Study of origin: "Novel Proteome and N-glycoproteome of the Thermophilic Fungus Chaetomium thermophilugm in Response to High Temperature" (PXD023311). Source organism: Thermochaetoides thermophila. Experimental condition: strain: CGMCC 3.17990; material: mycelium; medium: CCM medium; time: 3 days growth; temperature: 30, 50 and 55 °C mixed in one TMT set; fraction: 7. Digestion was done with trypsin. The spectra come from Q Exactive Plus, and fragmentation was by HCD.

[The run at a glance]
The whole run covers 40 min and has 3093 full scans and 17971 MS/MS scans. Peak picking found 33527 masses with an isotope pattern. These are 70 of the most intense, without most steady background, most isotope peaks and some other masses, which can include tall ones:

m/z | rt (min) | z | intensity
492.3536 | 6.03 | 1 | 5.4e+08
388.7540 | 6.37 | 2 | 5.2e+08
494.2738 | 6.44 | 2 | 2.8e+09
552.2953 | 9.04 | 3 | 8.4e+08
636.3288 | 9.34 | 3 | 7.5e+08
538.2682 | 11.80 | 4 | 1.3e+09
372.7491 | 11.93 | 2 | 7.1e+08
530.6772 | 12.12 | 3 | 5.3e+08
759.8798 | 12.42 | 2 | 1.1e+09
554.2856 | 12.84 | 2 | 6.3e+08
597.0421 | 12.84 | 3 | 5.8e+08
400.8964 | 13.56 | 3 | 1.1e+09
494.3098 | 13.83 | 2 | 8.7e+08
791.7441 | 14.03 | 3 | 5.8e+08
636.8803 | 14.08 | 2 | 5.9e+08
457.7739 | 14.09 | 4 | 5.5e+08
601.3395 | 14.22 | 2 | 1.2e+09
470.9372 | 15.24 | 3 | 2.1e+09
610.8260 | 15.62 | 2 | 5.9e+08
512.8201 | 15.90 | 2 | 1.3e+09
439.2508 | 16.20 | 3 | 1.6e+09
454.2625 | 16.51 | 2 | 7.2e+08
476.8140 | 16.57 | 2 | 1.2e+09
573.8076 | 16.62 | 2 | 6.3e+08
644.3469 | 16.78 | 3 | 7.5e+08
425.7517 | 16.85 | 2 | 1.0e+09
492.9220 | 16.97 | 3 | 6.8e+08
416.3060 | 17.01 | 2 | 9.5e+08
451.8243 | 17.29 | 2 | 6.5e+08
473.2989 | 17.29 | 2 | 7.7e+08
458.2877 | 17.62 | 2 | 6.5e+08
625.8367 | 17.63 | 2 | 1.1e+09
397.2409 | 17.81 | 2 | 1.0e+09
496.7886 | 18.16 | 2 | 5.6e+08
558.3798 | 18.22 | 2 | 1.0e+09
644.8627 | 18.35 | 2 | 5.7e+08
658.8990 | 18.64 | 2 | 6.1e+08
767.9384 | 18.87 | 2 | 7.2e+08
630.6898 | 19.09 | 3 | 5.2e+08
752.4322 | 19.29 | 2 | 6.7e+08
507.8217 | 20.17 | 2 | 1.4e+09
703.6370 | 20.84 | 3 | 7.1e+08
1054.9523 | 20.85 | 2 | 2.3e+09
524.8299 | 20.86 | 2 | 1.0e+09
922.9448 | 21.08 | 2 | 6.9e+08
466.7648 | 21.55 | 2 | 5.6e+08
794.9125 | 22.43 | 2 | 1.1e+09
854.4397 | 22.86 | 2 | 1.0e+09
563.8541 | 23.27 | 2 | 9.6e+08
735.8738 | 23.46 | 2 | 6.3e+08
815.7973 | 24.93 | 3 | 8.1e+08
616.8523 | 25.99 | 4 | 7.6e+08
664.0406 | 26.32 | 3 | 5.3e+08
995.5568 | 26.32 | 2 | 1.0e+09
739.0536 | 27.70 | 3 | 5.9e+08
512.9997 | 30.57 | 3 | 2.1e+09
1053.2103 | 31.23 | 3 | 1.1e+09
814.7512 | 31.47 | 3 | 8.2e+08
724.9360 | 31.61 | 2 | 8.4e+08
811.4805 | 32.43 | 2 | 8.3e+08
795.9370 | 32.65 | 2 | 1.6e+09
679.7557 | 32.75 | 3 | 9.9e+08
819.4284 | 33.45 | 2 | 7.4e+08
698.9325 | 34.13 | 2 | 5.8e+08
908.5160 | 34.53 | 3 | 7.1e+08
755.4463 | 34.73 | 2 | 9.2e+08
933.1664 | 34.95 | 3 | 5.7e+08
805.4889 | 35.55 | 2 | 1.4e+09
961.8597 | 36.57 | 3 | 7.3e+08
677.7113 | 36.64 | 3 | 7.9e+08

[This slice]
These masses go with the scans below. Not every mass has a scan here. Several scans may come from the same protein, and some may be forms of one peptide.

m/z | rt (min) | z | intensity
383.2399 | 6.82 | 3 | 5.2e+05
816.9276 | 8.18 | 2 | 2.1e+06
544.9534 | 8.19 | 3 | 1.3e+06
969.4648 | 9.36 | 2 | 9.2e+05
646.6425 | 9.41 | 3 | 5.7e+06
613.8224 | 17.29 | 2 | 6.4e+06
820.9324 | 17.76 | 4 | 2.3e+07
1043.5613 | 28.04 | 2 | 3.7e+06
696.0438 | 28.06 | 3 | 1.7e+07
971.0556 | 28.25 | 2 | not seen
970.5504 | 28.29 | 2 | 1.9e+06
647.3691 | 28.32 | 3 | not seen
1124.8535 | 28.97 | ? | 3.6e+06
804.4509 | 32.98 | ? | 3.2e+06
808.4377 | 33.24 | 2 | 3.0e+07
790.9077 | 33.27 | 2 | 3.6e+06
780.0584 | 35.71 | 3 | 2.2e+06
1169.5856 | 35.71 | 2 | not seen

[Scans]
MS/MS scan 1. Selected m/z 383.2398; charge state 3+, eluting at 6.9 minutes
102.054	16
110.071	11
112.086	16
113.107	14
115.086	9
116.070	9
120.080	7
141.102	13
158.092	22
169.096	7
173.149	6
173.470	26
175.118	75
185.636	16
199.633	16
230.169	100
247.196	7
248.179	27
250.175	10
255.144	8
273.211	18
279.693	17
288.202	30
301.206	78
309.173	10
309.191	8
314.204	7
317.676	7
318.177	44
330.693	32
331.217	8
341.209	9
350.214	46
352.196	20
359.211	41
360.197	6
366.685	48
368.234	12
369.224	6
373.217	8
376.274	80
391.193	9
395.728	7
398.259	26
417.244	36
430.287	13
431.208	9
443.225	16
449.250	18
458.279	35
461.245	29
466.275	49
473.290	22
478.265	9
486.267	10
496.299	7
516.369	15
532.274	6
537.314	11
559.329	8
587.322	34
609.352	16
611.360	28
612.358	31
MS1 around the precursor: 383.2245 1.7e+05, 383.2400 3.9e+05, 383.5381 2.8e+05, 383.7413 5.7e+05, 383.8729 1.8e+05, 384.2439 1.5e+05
Match: none found

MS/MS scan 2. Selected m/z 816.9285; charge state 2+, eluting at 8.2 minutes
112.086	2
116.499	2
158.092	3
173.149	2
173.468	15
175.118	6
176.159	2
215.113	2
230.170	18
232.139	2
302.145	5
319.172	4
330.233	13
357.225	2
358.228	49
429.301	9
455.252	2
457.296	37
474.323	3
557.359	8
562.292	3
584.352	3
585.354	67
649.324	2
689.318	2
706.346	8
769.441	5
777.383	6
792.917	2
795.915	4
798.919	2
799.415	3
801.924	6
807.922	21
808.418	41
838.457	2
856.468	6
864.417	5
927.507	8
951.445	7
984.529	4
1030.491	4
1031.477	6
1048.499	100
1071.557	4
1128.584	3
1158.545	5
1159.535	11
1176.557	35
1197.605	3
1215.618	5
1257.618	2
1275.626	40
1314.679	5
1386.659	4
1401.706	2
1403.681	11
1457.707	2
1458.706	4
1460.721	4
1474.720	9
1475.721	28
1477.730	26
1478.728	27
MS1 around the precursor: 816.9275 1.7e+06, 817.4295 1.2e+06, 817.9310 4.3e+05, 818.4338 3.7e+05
Match: [TMT6plex]-QVQPSSAGSGSVSGR
Chance of being right: 99%
Could also be: none close
Protein: Actin interacting protein 3 C-terminal domain-containing protein (CTHT_0015710, G0S222, Chaetomium thermophilum)
What each peak is:
- y1 +R, 175.118
- y2 +G, 232.139
- y3 +S, 319.172
- y6 +GSV, 562.292
- y7 +S, 649.324
- y8 +G, 706.346
- y9 +A, 777.383
- y10 +S, 864.417
- y11 +S, 951.445
- y12 +P, 1048.499
- y13 +Q, 1176.557
- y14 +V, 1275.626
- b1 +[TMT6plex]-Q, 358.228
- b2 +V, 457.296
- b3 +Q, 585.354
- b5 +PS, 769.441
- b6 +S, 856.468
- b7 +A, 927.507
- b8 +G, 984.529
- b9 +S, 1071.557
- b10 +G, 1128.584
- b11 +S, 1215.618
- b12 +V, 1314.679
- b13 +S, 1401.706
- y1-NH3, 158.092
- y2-NH3, 215.113
- y3-NH3, 302.145
- y8-NH3, 689.318
- y12-H2O, 1030.491
- y12-NH3, 1031.477
- y13-H2O, 1158.545
- y13-NH3, 1159.535
- y14-H2O, 1257.618
- b6-H2O, 838.457
- b11-H2O, 1197.605
- a1, 330.233
- a2, 429.301
- a3, 557.359
- parent-H2O^2+, 807.922
- parent-NH3^2+, 808.418
- immonium R-NH3, 112.086
- tag ion, 230.170

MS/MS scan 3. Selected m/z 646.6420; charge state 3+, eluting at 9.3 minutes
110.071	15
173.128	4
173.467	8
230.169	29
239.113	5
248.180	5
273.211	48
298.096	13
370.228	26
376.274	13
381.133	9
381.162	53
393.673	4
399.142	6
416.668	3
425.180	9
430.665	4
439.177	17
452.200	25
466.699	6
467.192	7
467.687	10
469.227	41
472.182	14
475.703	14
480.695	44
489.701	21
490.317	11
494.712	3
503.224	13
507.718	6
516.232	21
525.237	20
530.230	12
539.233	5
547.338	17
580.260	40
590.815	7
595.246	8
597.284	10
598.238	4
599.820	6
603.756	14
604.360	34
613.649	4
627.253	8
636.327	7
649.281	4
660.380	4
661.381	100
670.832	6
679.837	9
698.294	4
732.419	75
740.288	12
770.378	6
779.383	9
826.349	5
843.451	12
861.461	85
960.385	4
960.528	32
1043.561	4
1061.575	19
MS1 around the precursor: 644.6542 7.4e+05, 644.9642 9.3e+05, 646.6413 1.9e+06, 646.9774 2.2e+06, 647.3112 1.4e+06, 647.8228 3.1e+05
Match: [TMT6plex]-C[Trioxidation]AQC[Carbamidomethyl]HTVEAGGGNK[TMT6plex]
Chance of being right: 90%
Could also be: none close
Protein: Cytochrome c (CTHT_0002850, G0RZG2, Chaetomium thermophilum)
What each peak is:
- y1 +K[TMT6plex], 376.274
- y2 +N, 490.317
- y3 +G, 547.338
- y4 +G, 604.360
- y5 +G, 661.381
- y6 +A, 732.419
- y7 +E, 861.461
- y8 +V, 960.528
- y9 +T, 1061.575
- y10^2+ +H, 599.820
- y11^2+ +C[Carbamidomethyl], 679.837
- y13^2+ +AQ, 779.383
- b1 +[TMT6plex]-C[Trioxidation], 381.162
- b2 +A, 452.200
- b3 +Q, 580.260
- b4 +C[Carbamidomethyl], 740.288
- b5^2+ +H, 439.177
- b6^2+ +T, 489.701
- b7^2+ +V, 539.233
- b8^2+ +E, 603.756
- y7-H2O, 843.451
- y9-H2O, 1043.561
- y10-H2O^2+, 590.815
- y11-H2O^2+, 670.832
- y13-H2O^2+, 770.378
- b5-NH3^2+, 430.665
- b6-H2O, 960.385
- b6-H2O^2+, 480.695
- b7-H2O^2+, 530.230
- b8-NH3^2+, 595.246
- internal-HT, 239.113
- internal-C[Carbamidomethyl]H, 298.096
- internal-C[Carbamidomethyl]HT-H2O, 381.133
- internal-C[Carbamidomethyl]HT, 399.142
- immonium H, 110.071
- tag ion, 230.169

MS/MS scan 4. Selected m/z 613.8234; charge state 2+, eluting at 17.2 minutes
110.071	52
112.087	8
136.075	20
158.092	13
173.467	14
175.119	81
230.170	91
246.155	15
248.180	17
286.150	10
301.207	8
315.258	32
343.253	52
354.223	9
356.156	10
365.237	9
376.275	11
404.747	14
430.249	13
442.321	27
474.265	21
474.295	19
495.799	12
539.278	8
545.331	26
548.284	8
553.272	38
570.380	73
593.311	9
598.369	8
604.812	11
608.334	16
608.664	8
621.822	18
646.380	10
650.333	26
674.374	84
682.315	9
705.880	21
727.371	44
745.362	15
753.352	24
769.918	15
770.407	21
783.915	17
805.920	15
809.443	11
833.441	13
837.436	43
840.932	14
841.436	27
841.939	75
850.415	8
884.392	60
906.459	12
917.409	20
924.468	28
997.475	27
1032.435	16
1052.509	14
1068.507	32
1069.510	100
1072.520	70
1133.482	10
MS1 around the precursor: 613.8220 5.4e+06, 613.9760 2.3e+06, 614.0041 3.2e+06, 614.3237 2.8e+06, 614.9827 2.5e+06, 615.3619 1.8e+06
Match: [TMT6plex]-LMAEYSQR
Chance of being right: 99%
Could also be: none close
Protein: Synaptobrevin homolog YKT6 (CTHT_0032860, G0S5G3, Chaetomium thermophilum)
What each peak is:
- y1 +R, 175.119
- y4 +YSQ, 553.272
- y5 +E, 682.315
- y6 +A, 753.352
- y7 +M, 884.392
- b1 +[TMT6plex]-L, 343.253
- b2 +M, 474.295
- b3 +A, 545.331
- b4 +E, 674.374
- b5 +Y, 837.436
- b6 +S, 924.468
- y1-NH3, 158.092
- y2-NH3, 286.150
- b6-H2O, 906.459
- a1, 315.258
- a4, 646.380
- a5, 809.443
- parent-H2O^2+, 604.812
- immonium R-NH3, 112.087
- immonium Y, 136.075
- tag ion, 230.170

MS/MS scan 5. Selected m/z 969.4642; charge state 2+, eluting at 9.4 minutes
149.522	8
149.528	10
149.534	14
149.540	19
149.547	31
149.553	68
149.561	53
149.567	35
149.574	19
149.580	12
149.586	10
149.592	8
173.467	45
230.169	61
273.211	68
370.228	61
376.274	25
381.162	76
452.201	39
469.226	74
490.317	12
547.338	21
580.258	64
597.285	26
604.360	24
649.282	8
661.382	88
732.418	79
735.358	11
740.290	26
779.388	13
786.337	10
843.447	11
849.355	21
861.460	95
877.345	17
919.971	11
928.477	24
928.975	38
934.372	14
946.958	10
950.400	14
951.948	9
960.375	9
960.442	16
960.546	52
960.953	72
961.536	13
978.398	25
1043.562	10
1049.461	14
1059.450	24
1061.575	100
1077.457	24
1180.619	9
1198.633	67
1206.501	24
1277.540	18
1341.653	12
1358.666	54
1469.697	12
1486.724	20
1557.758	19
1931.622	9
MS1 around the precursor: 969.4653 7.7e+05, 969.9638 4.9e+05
The same neutral mass as scan 3, in a different charge state and at about the same time. Recurring here: scan 3's y2, y3, y4, y5, y6, y7, y9 and y13^2+.
Match: [TMT6plex]-C[Trioxidation]AQC[Carbamidomethyl]HTVEAGGGNK[TMT6plex]
Chance of being right: 90%
Could also be: none close
Protein: Cytochrome c (CTHT_0002850, G0RZG2, Chaetomium thermophilum)
What each peak is:
- y1 +K[TMT6plex], 376.274
- y2 +N, 490.317
- y3 +G, 547.338
- y4 +G, 604.360
- y5 +G, 661.382
- y6 +A, 732.418
- y7 +E, 861.460
- y9 +TV, 1061.575
- y10 +H, 1198.633
- y11 +C[Carbamidomethyl], 1358.666
- y12 +Q, 1486.724
- y13 +A, 1557.758
- y13^2+, 779.388
- b1 +[TMT6plex]-C[Trioxidation], 381.162
- b2 +A, 452.201
- b3 +Q, 580.258
- b4 +C[Carbamidomethyl], 740.290
- b5 +H, 877.345
- b6 +T, 978.398
- b7 +V, 1077.457
- b8 +E, 1206.501
- b9 +A, 1277.540
- y7-H2O, 843.447
- y9-H2O, 1043.562
- y10-H2O, 1180.619
- y12-NH3, 1469.697
- y12-NH3^2+, 735.358
- b6-H2O, 960.375
- b7-H2O, 1059.450
- a5, 849.355
- a6, 950.400
- a7, 1049.461
- parent-NH3^2+, 960.953
- tag ion, 230.169

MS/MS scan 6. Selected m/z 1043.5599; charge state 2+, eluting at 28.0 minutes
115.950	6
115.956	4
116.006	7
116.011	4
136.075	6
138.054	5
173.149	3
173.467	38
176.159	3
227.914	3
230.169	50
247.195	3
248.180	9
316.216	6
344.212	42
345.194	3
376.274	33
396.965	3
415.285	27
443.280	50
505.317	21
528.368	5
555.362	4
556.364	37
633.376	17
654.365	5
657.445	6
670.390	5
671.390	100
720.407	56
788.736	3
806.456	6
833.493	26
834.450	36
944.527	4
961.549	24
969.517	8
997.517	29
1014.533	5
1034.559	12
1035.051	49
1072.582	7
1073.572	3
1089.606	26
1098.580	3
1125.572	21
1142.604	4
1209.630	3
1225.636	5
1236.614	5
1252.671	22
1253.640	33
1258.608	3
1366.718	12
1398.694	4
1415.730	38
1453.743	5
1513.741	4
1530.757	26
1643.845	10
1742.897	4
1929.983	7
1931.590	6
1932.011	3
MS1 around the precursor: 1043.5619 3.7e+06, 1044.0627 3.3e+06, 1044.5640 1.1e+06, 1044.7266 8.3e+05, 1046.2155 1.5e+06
Match: [TMT6plex]-NVIDYYQQISQEK[TMT6plex]
Chance of being right: 99%
Could also be: none close
Protein: U1 small nuclear ribonucleoprotein C (CTHT_0051860, G0SDI0, Chaetomium thermophilum)
What each peak is:
- y1 +K[TMT6plex], 376.274
- y2 +E, 505.317
- y3 +Q, 633.376
- y4 +S, 720.407
- y5 +I, 833.493
- y6 +Q, 961.549
- y7 +Q, 1089.606
- y8 +Y, 1252.671
- y9 +Y, 1415.730
- y10 +D, 1530.757
- y11 +I, 1643.845
- y12 +V, 1742.897
- b1 +[TMT6plex]-N, 344.212
- b2 +V, 443.280
- b3 +I, 556.364
- b4 +D, 671.390
- b5 +Y, 834.450
- b6 +Y, 997.517
- b7 +Q, 1125.572
- b8 +Q, 1253.640
- b9 +I, 1366.718
- b10 +S, 1453.743
- y6-NH3, 944.527
- y7-NH3, 1072.582
- y9-NH3, 1398.694
- y10-NH3, 1513.741
- b4-NH3, 654.365
- b8-NH3, 1236.614
- a1, 316.216
- a2, 415.285
- a3, 528.368
- a5, 806.456
- a6, 969.517
- a8, 1225.636
- parent-H2O^2+, 1034.559
- parent-NH3^2+, 1035.051
- immonium Y, 136.075
- tag ion, 230.169

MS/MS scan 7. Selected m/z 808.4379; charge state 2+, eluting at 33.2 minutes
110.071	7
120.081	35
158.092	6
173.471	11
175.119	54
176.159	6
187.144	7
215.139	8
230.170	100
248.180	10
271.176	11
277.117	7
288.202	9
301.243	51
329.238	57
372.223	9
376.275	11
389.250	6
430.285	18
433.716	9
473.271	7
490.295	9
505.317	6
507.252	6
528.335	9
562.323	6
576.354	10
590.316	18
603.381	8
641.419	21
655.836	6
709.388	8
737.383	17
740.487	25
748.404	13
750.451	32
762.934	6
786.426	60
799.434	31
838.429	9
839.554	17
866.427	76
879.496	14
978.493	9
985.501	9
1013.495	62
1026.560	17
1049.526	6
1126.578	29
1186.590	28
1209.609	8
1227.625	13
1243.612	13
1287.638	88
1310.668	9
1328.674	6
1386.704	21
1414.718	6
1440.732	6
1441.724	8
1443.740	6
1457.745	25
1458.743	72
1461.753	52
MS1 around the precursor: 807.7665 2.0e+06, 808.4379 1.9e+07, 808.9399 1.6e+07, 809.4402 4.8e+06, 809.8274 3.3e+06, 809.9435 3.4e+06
Match: [TMT6plex]-VTC[Carbamidomethyl]FEFLTTLR
Chance of being right: 99%
Could also be: none close
Protein: Synaptobrevin homolog YKT6 (CTHT_0032860, G0S5G3, Chaetomium thermophilum)
What each peak is:
- y1 +R, 175.119
- y2 +L, 288.202
- y3 +T, 389.250
- y4 +T, 490.295
- y5 +L, 603.381
- y6 +F, 750.451
- y7 +E, 879.496
- y8 +F, 1026.560
- y9 +C[Carbamidomethyl], 1186.590
- y10 +T, 1287.638
- b1 +[TMT6plex]-V, 329.238
- b2 +T, 430.285
- b3 +C[Carbamidomethyl], 590.316
- b4 +F, 737.383
- b5 +E, 866.427
- b6 +F, 1013.495
- b7 +L, 1126.578
- b8 +T, 1227.625
- b9 +T, 1328.674
- y1-NH3, 158.092
- y2-NH3, 271.176
- y3-NH3, 372.223
- y4-NH3, 473.271
- b8-H2O, 1209.609
- b9-H2O, 1310.668
- a1, 301.243
- a3, 562.323
- a4, 709.388
- a5, 838.429
- a6, 985.501
- parent-H2O^2+, 799.434
- internal-LT-CO, 187.144
- internal-LT, 215.139
- internal-FE, 277.117
- immonium F, 120.081
- tag ion, 230.170

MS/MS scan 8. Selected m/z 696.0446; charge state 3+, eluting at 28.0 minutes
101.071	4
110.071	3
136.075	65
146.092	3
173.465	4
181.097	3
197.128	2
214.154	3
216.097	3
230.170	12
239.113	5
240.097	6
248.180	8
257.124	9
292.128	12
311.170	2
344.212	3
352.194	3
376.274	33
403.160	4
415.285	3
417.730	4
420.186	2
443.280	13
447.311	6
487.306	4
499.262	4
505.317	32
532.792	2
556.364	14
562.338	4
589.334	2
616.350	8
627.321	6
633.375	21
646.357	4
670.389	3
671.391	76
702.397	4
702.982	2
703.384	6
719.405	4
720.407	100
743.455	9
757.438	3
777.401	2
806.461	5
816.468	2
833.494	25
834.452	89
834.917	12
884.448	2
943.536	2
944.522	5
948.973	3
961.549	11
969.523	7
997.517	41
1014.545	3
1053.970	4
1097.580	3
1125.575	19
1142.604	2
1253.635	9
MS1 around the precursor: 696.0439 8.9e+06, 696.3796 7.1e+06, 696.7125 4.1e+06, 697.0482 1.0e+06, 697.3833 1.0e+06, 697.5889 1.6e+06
The same neutral mass as scan 6, at another charge and at about the same time. The peaks in common include that scan's b7, b8, y1, y2, y3, y4, y5 and y6.
Match: [TMT6plex]-NVIDYYQQISQEK[TMT6plex]
Chance of being right: 99%
Could also be: none close
Protein: U1 small nuclear ribonucleoprotein C (CTHT_0051860, G0SDI0, Chaetomium thermophilum)
What each peak is:
- y1 +K[TMT6plex], 376.274
- y2 +E, 505.317
- y3 +Q, 633.375
- y4 +S, 720.407
- y5 +I, 833.494
- y6 +Q, 961.549
- b1 +[TMT6plex]-N, 344.212
- b2 +V, 443.280
- b3 +I, 556.364
- b4 +D, 671.391
- b5 +Y, 834.452
- b6 +Y, 997.517
- b7 +Q, 1125.575
- b8 +Q, 1253.635
- y2-H2O, 487.306
- y3-NH3, 616.350
- y4-H2O, 702.397
- y4-NH3, 703.384
- y4-NH3^2+, 352.194
- y5-NH3, 816.468
- y6-H2O, 943.536
- y6-NH3, 944.522
- a2, 415.285
- a5, 806.461
- a6, 969.523
- a7, 1097.580
- internal-SQ, 216.097
- internal-QQ, 257.124
- internal-YQ, 292.128
- internal-YQQ, 420.186
- immonium Q, 101.071
- immonium Y, 136.075
- tag ion, 230.170

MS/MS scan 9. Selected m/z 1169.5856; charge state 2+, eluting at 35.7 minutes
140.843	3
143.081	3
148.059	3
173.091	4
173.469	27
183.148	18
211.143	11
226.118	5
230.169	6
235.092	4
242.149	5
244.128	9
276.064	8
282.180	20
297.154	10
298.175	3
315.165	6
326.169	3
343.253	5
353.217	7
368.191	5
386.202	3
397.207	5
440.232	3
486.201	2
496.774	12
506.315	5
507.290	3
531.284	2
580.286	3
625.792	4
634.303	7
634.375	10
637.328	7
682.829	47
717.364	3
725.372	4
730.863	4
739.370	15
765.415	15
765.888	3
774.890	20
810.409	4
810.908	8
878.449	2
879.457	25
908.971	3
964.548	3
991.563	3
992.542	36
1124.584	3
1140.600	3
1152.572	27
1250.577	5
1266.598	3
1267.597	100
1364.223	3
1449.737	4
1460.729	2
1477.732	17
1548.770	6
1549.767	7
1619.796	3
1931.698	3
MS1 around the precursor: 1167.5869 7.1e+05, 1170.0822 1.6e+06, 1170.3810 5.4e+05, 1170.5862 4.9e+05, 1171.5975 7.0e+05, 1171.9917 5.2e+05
Match: [TMT6plex]-IYQMNLC[Carbamidomethyl]DPIAAATAAVASE
Chance of being right: 99%
Could also be: none close
Protein: Large ribosomal subunit protein bL17m (CTHT_0051970, G0SDJ1, Chaetomium thermophilum)
What each peak is:
- y1 +E, 148.059
- y2 +S, 235.092
- b1 +[TMT6plex]-I, 343.253
- b2 +Y, 506.315
- b3 +Q, 634.375
- b4 +M, 765.415
- b5 +N, 879.457
- b6 +L, 992.542
- b7 +C[Carbamidomethyl], 1152.572
- b8 +D, 1267.597
- b10 +PI, 1477.732
- b11 +A, 1548.770
- b12 +A, 1619.796
- b8-NH3, 1250.577
- a6, 964.548
- a10, 1449.737
- internal-AA, 143.081
- internal-AT, 173.091
- internal-PI-CO, 183.148
- internal-PI, 211.143
- internal-AAT-H2O, 226.118
- internal-AAV, 242.149
- internal-AAT, 244.128
- internal-C[Carbamidomethyl]D, 276.064
- internal-PIA, 282.180
- internal-AAAT, 315.165
- internal-DPI, 326.169
- internal-PIAA, 353.217
- internal-DPIA, 397.207
- internal-LC[Carbamidomethyl]DP, 486.201
- tag ion, 230.169
- b11 iso1, 1549.767

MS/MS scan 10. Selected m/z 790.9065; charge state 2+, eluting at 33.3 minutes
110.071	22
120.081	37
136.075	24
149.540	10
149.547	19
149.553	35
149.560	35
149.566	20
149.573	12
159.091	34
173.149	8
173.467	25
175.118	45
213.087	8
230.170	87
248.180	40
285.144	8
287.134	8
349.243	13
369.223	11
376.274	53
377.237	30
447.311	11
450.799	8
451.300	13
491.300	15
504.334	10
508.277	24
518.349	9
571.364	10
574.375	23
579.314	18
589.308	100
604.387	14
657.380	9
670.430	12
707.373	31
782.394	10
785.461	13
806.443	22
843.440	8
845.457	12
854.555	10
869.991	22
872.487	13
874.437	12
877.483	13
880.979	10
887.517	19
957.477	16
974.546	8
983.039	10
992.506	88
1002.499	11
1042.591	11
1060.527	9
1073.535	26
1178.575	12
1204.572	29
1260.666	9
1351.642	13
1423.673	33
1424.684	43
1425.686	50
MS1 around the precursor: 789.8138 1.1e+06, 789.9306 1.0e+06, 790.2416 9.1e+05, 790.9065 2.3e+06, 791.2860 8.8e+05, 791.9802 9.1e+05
Match: [TMT6plex]-FMAQVADWVER
Chance of being right: 99%
Could also be: none close
Protein: Choline kinase-like protein (CTHT_0014200, G0S1N1, Chaetomium thermophilum)
What each peak is:
- y1 +R, 175.118
- y4 +WVE, 589.308
- y7 +VAD, 874.437
- y8 +Q, 1002.499
- y9 +A, 1073.535
- y10 +M, 1204.572
- b1 +[TMT6plex]-F, 377.237
- b2 +M, 508.277
- b3 +A, 579.314
- b4 +Q, 707.373
- b5 +V, 806.443
- b6 +A, 877.483
- b7 +D, 992.506
- b8 +W, 1178.575
- y2-NH3, 287.134
- a1, 349.243
- parent-NH3^2+, 782.394
- immonium F, 120.081
- immonium W, 159.091
- tag ion, 230.170
Probable co-eluting peptide: [TMT6plex]-EVIVDSLGNLQSPWLDK[TMT6plex], charge 3, m/z 791.11; its peaks: y1 376.274, y2 491.300, b3 571.364, y3 604.387, b4 670.430, b5 785.461, b6 872.487, y5 887.517, y6 974.546, b8 1042.591

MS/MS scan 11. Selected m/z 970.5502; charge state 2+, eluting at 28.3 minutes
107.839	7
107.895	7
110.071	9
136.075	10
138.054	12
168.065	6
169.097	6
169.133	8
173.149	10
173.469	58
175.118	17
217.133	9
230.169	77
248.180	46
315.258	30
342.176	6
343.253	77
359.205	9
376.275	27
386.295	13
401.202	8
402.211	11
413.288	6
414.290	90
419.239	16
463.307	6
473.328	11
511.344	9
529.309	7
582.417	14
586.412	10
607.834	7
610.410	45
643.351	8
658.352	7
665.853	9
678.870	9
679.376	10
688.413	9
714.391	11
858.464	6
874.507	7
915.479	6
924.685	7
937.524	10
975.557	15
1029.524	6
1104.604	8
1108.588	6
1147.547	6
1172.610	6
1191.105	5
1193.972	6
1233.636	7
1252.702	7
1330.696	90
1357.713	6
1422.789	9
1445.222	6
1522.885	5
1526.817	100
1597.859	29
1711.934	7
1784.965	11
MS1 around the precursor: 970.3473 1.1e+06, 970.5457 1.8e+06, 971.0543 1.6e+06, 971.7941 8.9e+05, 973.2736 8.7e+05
Match: [TMT6plex]-LAPVPEETSVAVVPFR
Chance of being right: 99%
Could also be: none close
Protein: D-lactate dehydrogenase (cytochrome) (CTHT_0020690, G0S3E2, Chaetomium thermophilum)
What each peak is:
- y1 +R, 175.118
- y3 +PF, 419.239
- y6 +AVV, 688.413
- y8 +SV, 874.507
- y9 +T, 975.557
- y10 +E, 1104.604
- y11 +E, 1233.636
- y12 +P, 1330.696
- y12^2+, 665.853
- y14 +PV, 1526.817
- y15 +A, 1597.859
- b1 +[TMT6plex]-L, 343.253
- b2 +A, 414.290
- b3 +P, 511.344
- b4 +V, 610.410
- b10, 1252.702
- b12 +AV, 1422.789
- y3-NH3, 402.211
- a1, 315.258
- a2, 386.295
- a4, 582.417
- internal-AP, 169.097
- tag ion, 230.169

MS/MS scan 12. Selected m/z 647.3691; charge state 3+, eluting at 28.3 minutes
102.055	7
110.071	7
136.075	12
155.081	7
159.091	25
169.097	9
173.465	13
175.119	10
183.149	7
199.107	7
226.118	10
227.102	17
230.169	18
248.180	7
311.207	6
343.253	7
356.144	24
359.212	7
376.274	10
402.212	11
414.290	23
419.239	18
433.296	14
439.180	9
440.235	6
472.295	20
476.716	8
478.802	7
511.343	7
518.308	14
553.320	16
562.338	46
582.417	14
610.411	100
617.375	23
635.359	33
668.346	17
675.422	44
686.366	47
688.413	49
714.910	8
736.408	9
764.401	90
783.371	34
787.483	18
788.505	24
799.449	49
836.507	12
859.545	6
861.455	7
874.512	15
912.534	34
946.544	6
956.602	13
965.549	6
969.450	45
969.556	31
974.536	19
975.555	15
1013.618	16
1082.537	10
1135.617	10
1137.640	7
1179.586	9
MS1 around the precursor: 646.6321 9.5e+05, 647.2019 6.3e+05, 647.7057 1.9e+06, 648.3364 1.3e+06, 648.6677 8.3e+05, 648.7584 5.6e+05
Same neutral mass as scan 11, in a different charge state and at about the same time. Shared peaks include scan 11's b2, b3, b4, y1, y3, y6, y8 and y9.
Match: [TMT6plex]-LAPVPEETSVAVVPFR
Chance of being right: 99%
Could also be: none close
Protein: D-lactate dehydrogenase (cytochrome) (CTHT_0020690, G0S3E2, Chaetomium thermophilum)
What each peak is:
- y1 +R, 175.119
- y3 +PF, 419.239
- y4 +V, 518.308
- y5 +V, 617.375
- y6 +A, 688.413
- y7 +V, 787.483
- y8 +S, 874.512
- y9 +T, 975.555
- b1 +[TMT6plex]-L, 343.253
- b2 +A, 414.290
- b3 +P, 511.343
- b4 +V, 610.411
- b6 +PE, 836.507
- b7 +E, 965.549
- y3-NH3, 402.212
- b9-H2O, 1135.617
- a4, 582.417
- internal-PEE, 356.144
- immonium E, 102.055
- tag ion, 230.169

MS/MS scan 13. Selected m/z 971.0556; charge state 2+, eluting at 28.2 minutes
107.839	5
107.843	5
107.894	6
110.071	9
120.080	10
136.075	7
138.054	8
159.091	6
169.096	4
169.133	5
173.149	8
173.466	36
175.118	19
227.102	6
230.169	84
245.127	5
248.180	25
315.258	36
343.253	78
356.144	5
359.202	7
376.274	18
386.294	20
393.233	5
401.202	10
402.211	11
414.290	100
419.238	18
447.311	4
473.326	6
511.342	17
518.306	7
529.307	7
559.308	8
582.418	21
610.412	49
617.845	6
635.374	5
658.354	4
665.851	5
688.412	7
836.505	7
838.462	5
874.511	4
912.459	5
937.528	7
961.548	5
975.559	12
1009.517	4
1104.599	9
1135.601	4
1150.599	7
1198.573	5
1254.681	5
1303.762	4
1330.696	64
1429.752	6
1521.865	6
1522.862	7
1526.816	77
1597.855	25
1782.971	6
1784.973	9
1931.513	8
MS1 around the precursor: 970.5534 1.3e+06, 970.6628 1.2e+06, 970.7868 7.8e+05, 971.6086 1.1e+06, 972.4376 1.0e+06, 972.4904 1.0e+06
Match: [TMT6plex]-LAPVPEETSVAVVPFR at M+1
Chance of being right: 99%
Could also be: none close
Protein: D-lactate dehydrogenase (cytochrome) (CTHT_0020690, G0S3E2, Chaetomium thermophilum)
What each peak is:
- y1 +R, 175.118
- y3 +PF, 419.238
- y4 +V, 518.306
- y6 +AV, 688.412
- y8 +SV, 874.511
- y9 +T, 975.559
- y10 +E, 1104.599
- y12 +PE, 1330.696
- y12^2+, 665.851
- y13 +V, 1429.752
- y14 +P, 1526.816
- y15 +A, 1597.855
- b1 +[TMT6plex]-L, 343.253
- b2 +A, 414.290
- b3 +P, 511.342
- b4 +V, 610.412
- b6 +PE, 836.505
- b13, 1521.865
- y3-NH3, 402.211
- a1, 315.258
- a2, 386.294
- a4, 582.418
- parent-H2O^2+, 961.548
- internal-AP, 169.096
- internal-PE, 227.102
- internal-PF, 245.127
- internal-PEE, 356.144
- immonium F, 120.080
- tag ion, 230.169
- b13 iso1, 1522.862

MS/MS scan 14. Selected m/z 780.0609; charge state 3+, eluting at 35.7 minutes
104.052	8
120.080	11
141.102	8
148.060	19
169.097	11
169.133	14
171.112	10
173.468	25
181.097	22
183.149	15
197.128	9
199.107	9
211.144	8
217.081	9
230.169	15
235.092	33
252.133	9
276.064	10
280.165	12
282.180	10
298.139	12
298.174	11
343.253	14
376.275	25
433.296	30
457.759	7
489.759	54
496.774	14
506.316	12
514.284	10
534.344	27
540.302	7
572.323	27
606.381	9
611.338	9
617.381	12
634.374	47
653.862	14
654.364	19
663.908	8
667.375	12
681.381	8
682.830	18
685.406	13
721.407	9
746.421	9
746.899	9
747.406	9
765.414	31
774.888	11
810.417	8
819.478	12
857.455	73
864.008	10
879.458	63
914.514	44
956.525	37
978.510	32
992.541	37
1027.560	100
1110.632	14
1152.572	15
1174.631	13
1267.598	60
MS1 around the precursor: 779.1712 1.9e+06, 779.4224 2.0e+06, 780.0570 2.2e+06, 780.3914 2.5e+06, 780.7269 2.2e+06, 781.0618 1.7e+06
Same neutral mass as scan 9, in a different charge state and at about the same time. Shared peaks include scan 9's b3, b4, b5, b6, b7, b8, y1 and y2.
Match: [TMT6plex]-IYQMNLC[Carbamidomethyl]DPIAAATAAVASE
Chance of being right: 99%
Could also be: none close
Protein: Large ribosomal subunit protein bL17m (CTHT_0051970, G0SDJ1, Chaetomium thermophilum)
What each peak is:
- y1 +E, 148.060
- y2 +S, 235.092
- b1 +[TMT6plex]-I, 343.253
- b2 +Y, 506.316
- b3 +Q, 634.374
- b4 +M, 765.414
- b5 +N, 879.458
- b6 +L, 992.541
- b7 +C[Carbamidomethyl], 1152.572
- b8 +D, 1267.598
- y2-H2O, 217.081
- b4-H2O, 747.406
- a3, 606.381
- internal-PIA, 282.180
- immonium M, 104.052
- tag ion, 230.169

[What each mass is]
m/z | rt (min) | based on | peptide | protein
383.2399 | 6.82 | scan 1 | unknown | -
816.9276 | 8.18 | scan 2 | [TMT6plex]-QVQPSSAGSGSVSGR | Actin interacting protein 3 C-terminal domain-containing protein (G0S222)
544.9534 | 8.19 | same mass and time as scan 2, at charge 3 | [TMT6plex]-QVQPSSAGSGSVSGR | Actin interacting protein 3 C-terminal domain-containing protein (G0S222)
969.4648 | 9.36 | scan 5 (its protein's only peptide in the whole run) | [TMT6plex]-C[Trioxidation]AQC[Carbamidomethyl]HTVEAGGGNK[TMT6plex] | Cytochrome c (G0RZG2) (rests on one peptide)
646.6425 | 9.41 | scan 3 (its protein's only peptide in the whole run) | [TMT6plex]-C[Trioxidation]AQC[Carbamidomethyl]HTVEAGGGNK[TMT6plex] | Cytochrome c (G0RZG2) (rests on one peptide)
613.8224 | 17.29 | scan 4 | [TMT6plex]-LMAEYSQR | Synaptobrevin homolog YKT6 (G0S5G3)
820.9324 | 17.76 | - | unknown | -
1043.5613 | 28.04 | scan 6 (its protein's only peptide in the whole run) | [TMT6plex]-NVIDYYQQISQEK[TMT6plex] | U1 small nuclear ribonucleoprotein C (G0SDI0) (rests on one peptide)
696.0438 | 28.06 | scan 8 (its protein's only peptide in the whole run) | [TMT6plex]-NVIDYYQQISQEK[TMT6plex] | U1 small nuclear ribonucleoprotein C (G0SDI0) (rests on one peptide)
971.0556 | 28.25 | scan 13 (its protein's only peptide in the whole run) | [TMT6plex]-LAPVPEETSVAVVPFR at M+1 | D-lactate dehydrogenase (cytochrome) (G0S3E2) (rests on one peptide)
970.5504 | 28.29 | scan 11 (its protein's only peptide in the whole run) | [TMT6plex]-LAPVPEETSVAVVPFR | D-lactate dehydrogenase (cytochrome) (G0S3E2) (rests on one peptide)
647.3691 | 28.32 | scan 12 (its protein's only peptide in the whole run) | [TMT6plex]-LAPVPEETSVAVVPFR | D-lactate dehydrogenase (cytochrome) (G0S3E2) (rests on one peptide)
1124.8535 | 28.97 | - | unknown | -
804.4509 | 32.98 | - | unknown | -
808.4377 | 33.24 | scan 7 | [TMT6plex]-VTC[Carbamidomethyl]FEFLTTLR | Synaptobrevin homolog YKT6 (G0S5G3)
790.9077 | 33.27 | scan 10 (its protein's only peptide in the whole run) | [TMT6plex]-FMAQVADWVER | Choline kinase-like protein (G0S1N1) (rests on one peptide)
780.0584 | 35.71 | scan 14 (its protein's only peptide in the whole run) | [TMT6plex]-IYQMNLC[Carbamidomethyl]DPIAAATAAVASE | Large ribosomal subunit protein bL17m (G0SDJ1) (rests on one peptide)
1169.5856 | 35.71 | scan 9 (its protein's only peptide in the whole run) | [TMT6plex]-IYQMNLC[Carbamidomethyl]DPIAAATAAVASE | Large ribosomal subunit protein bL17m (G0SDJ1) (rests on one peptide)

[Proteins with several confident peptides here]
- Scans 4 and 7: 2 peptides of Synaptobrevin homolog YKT6 (CTHT_0032860, G0S5G3, Chaetomium thermophilum). These scans cover residues 95-105 and 137-144 of its 242 residues.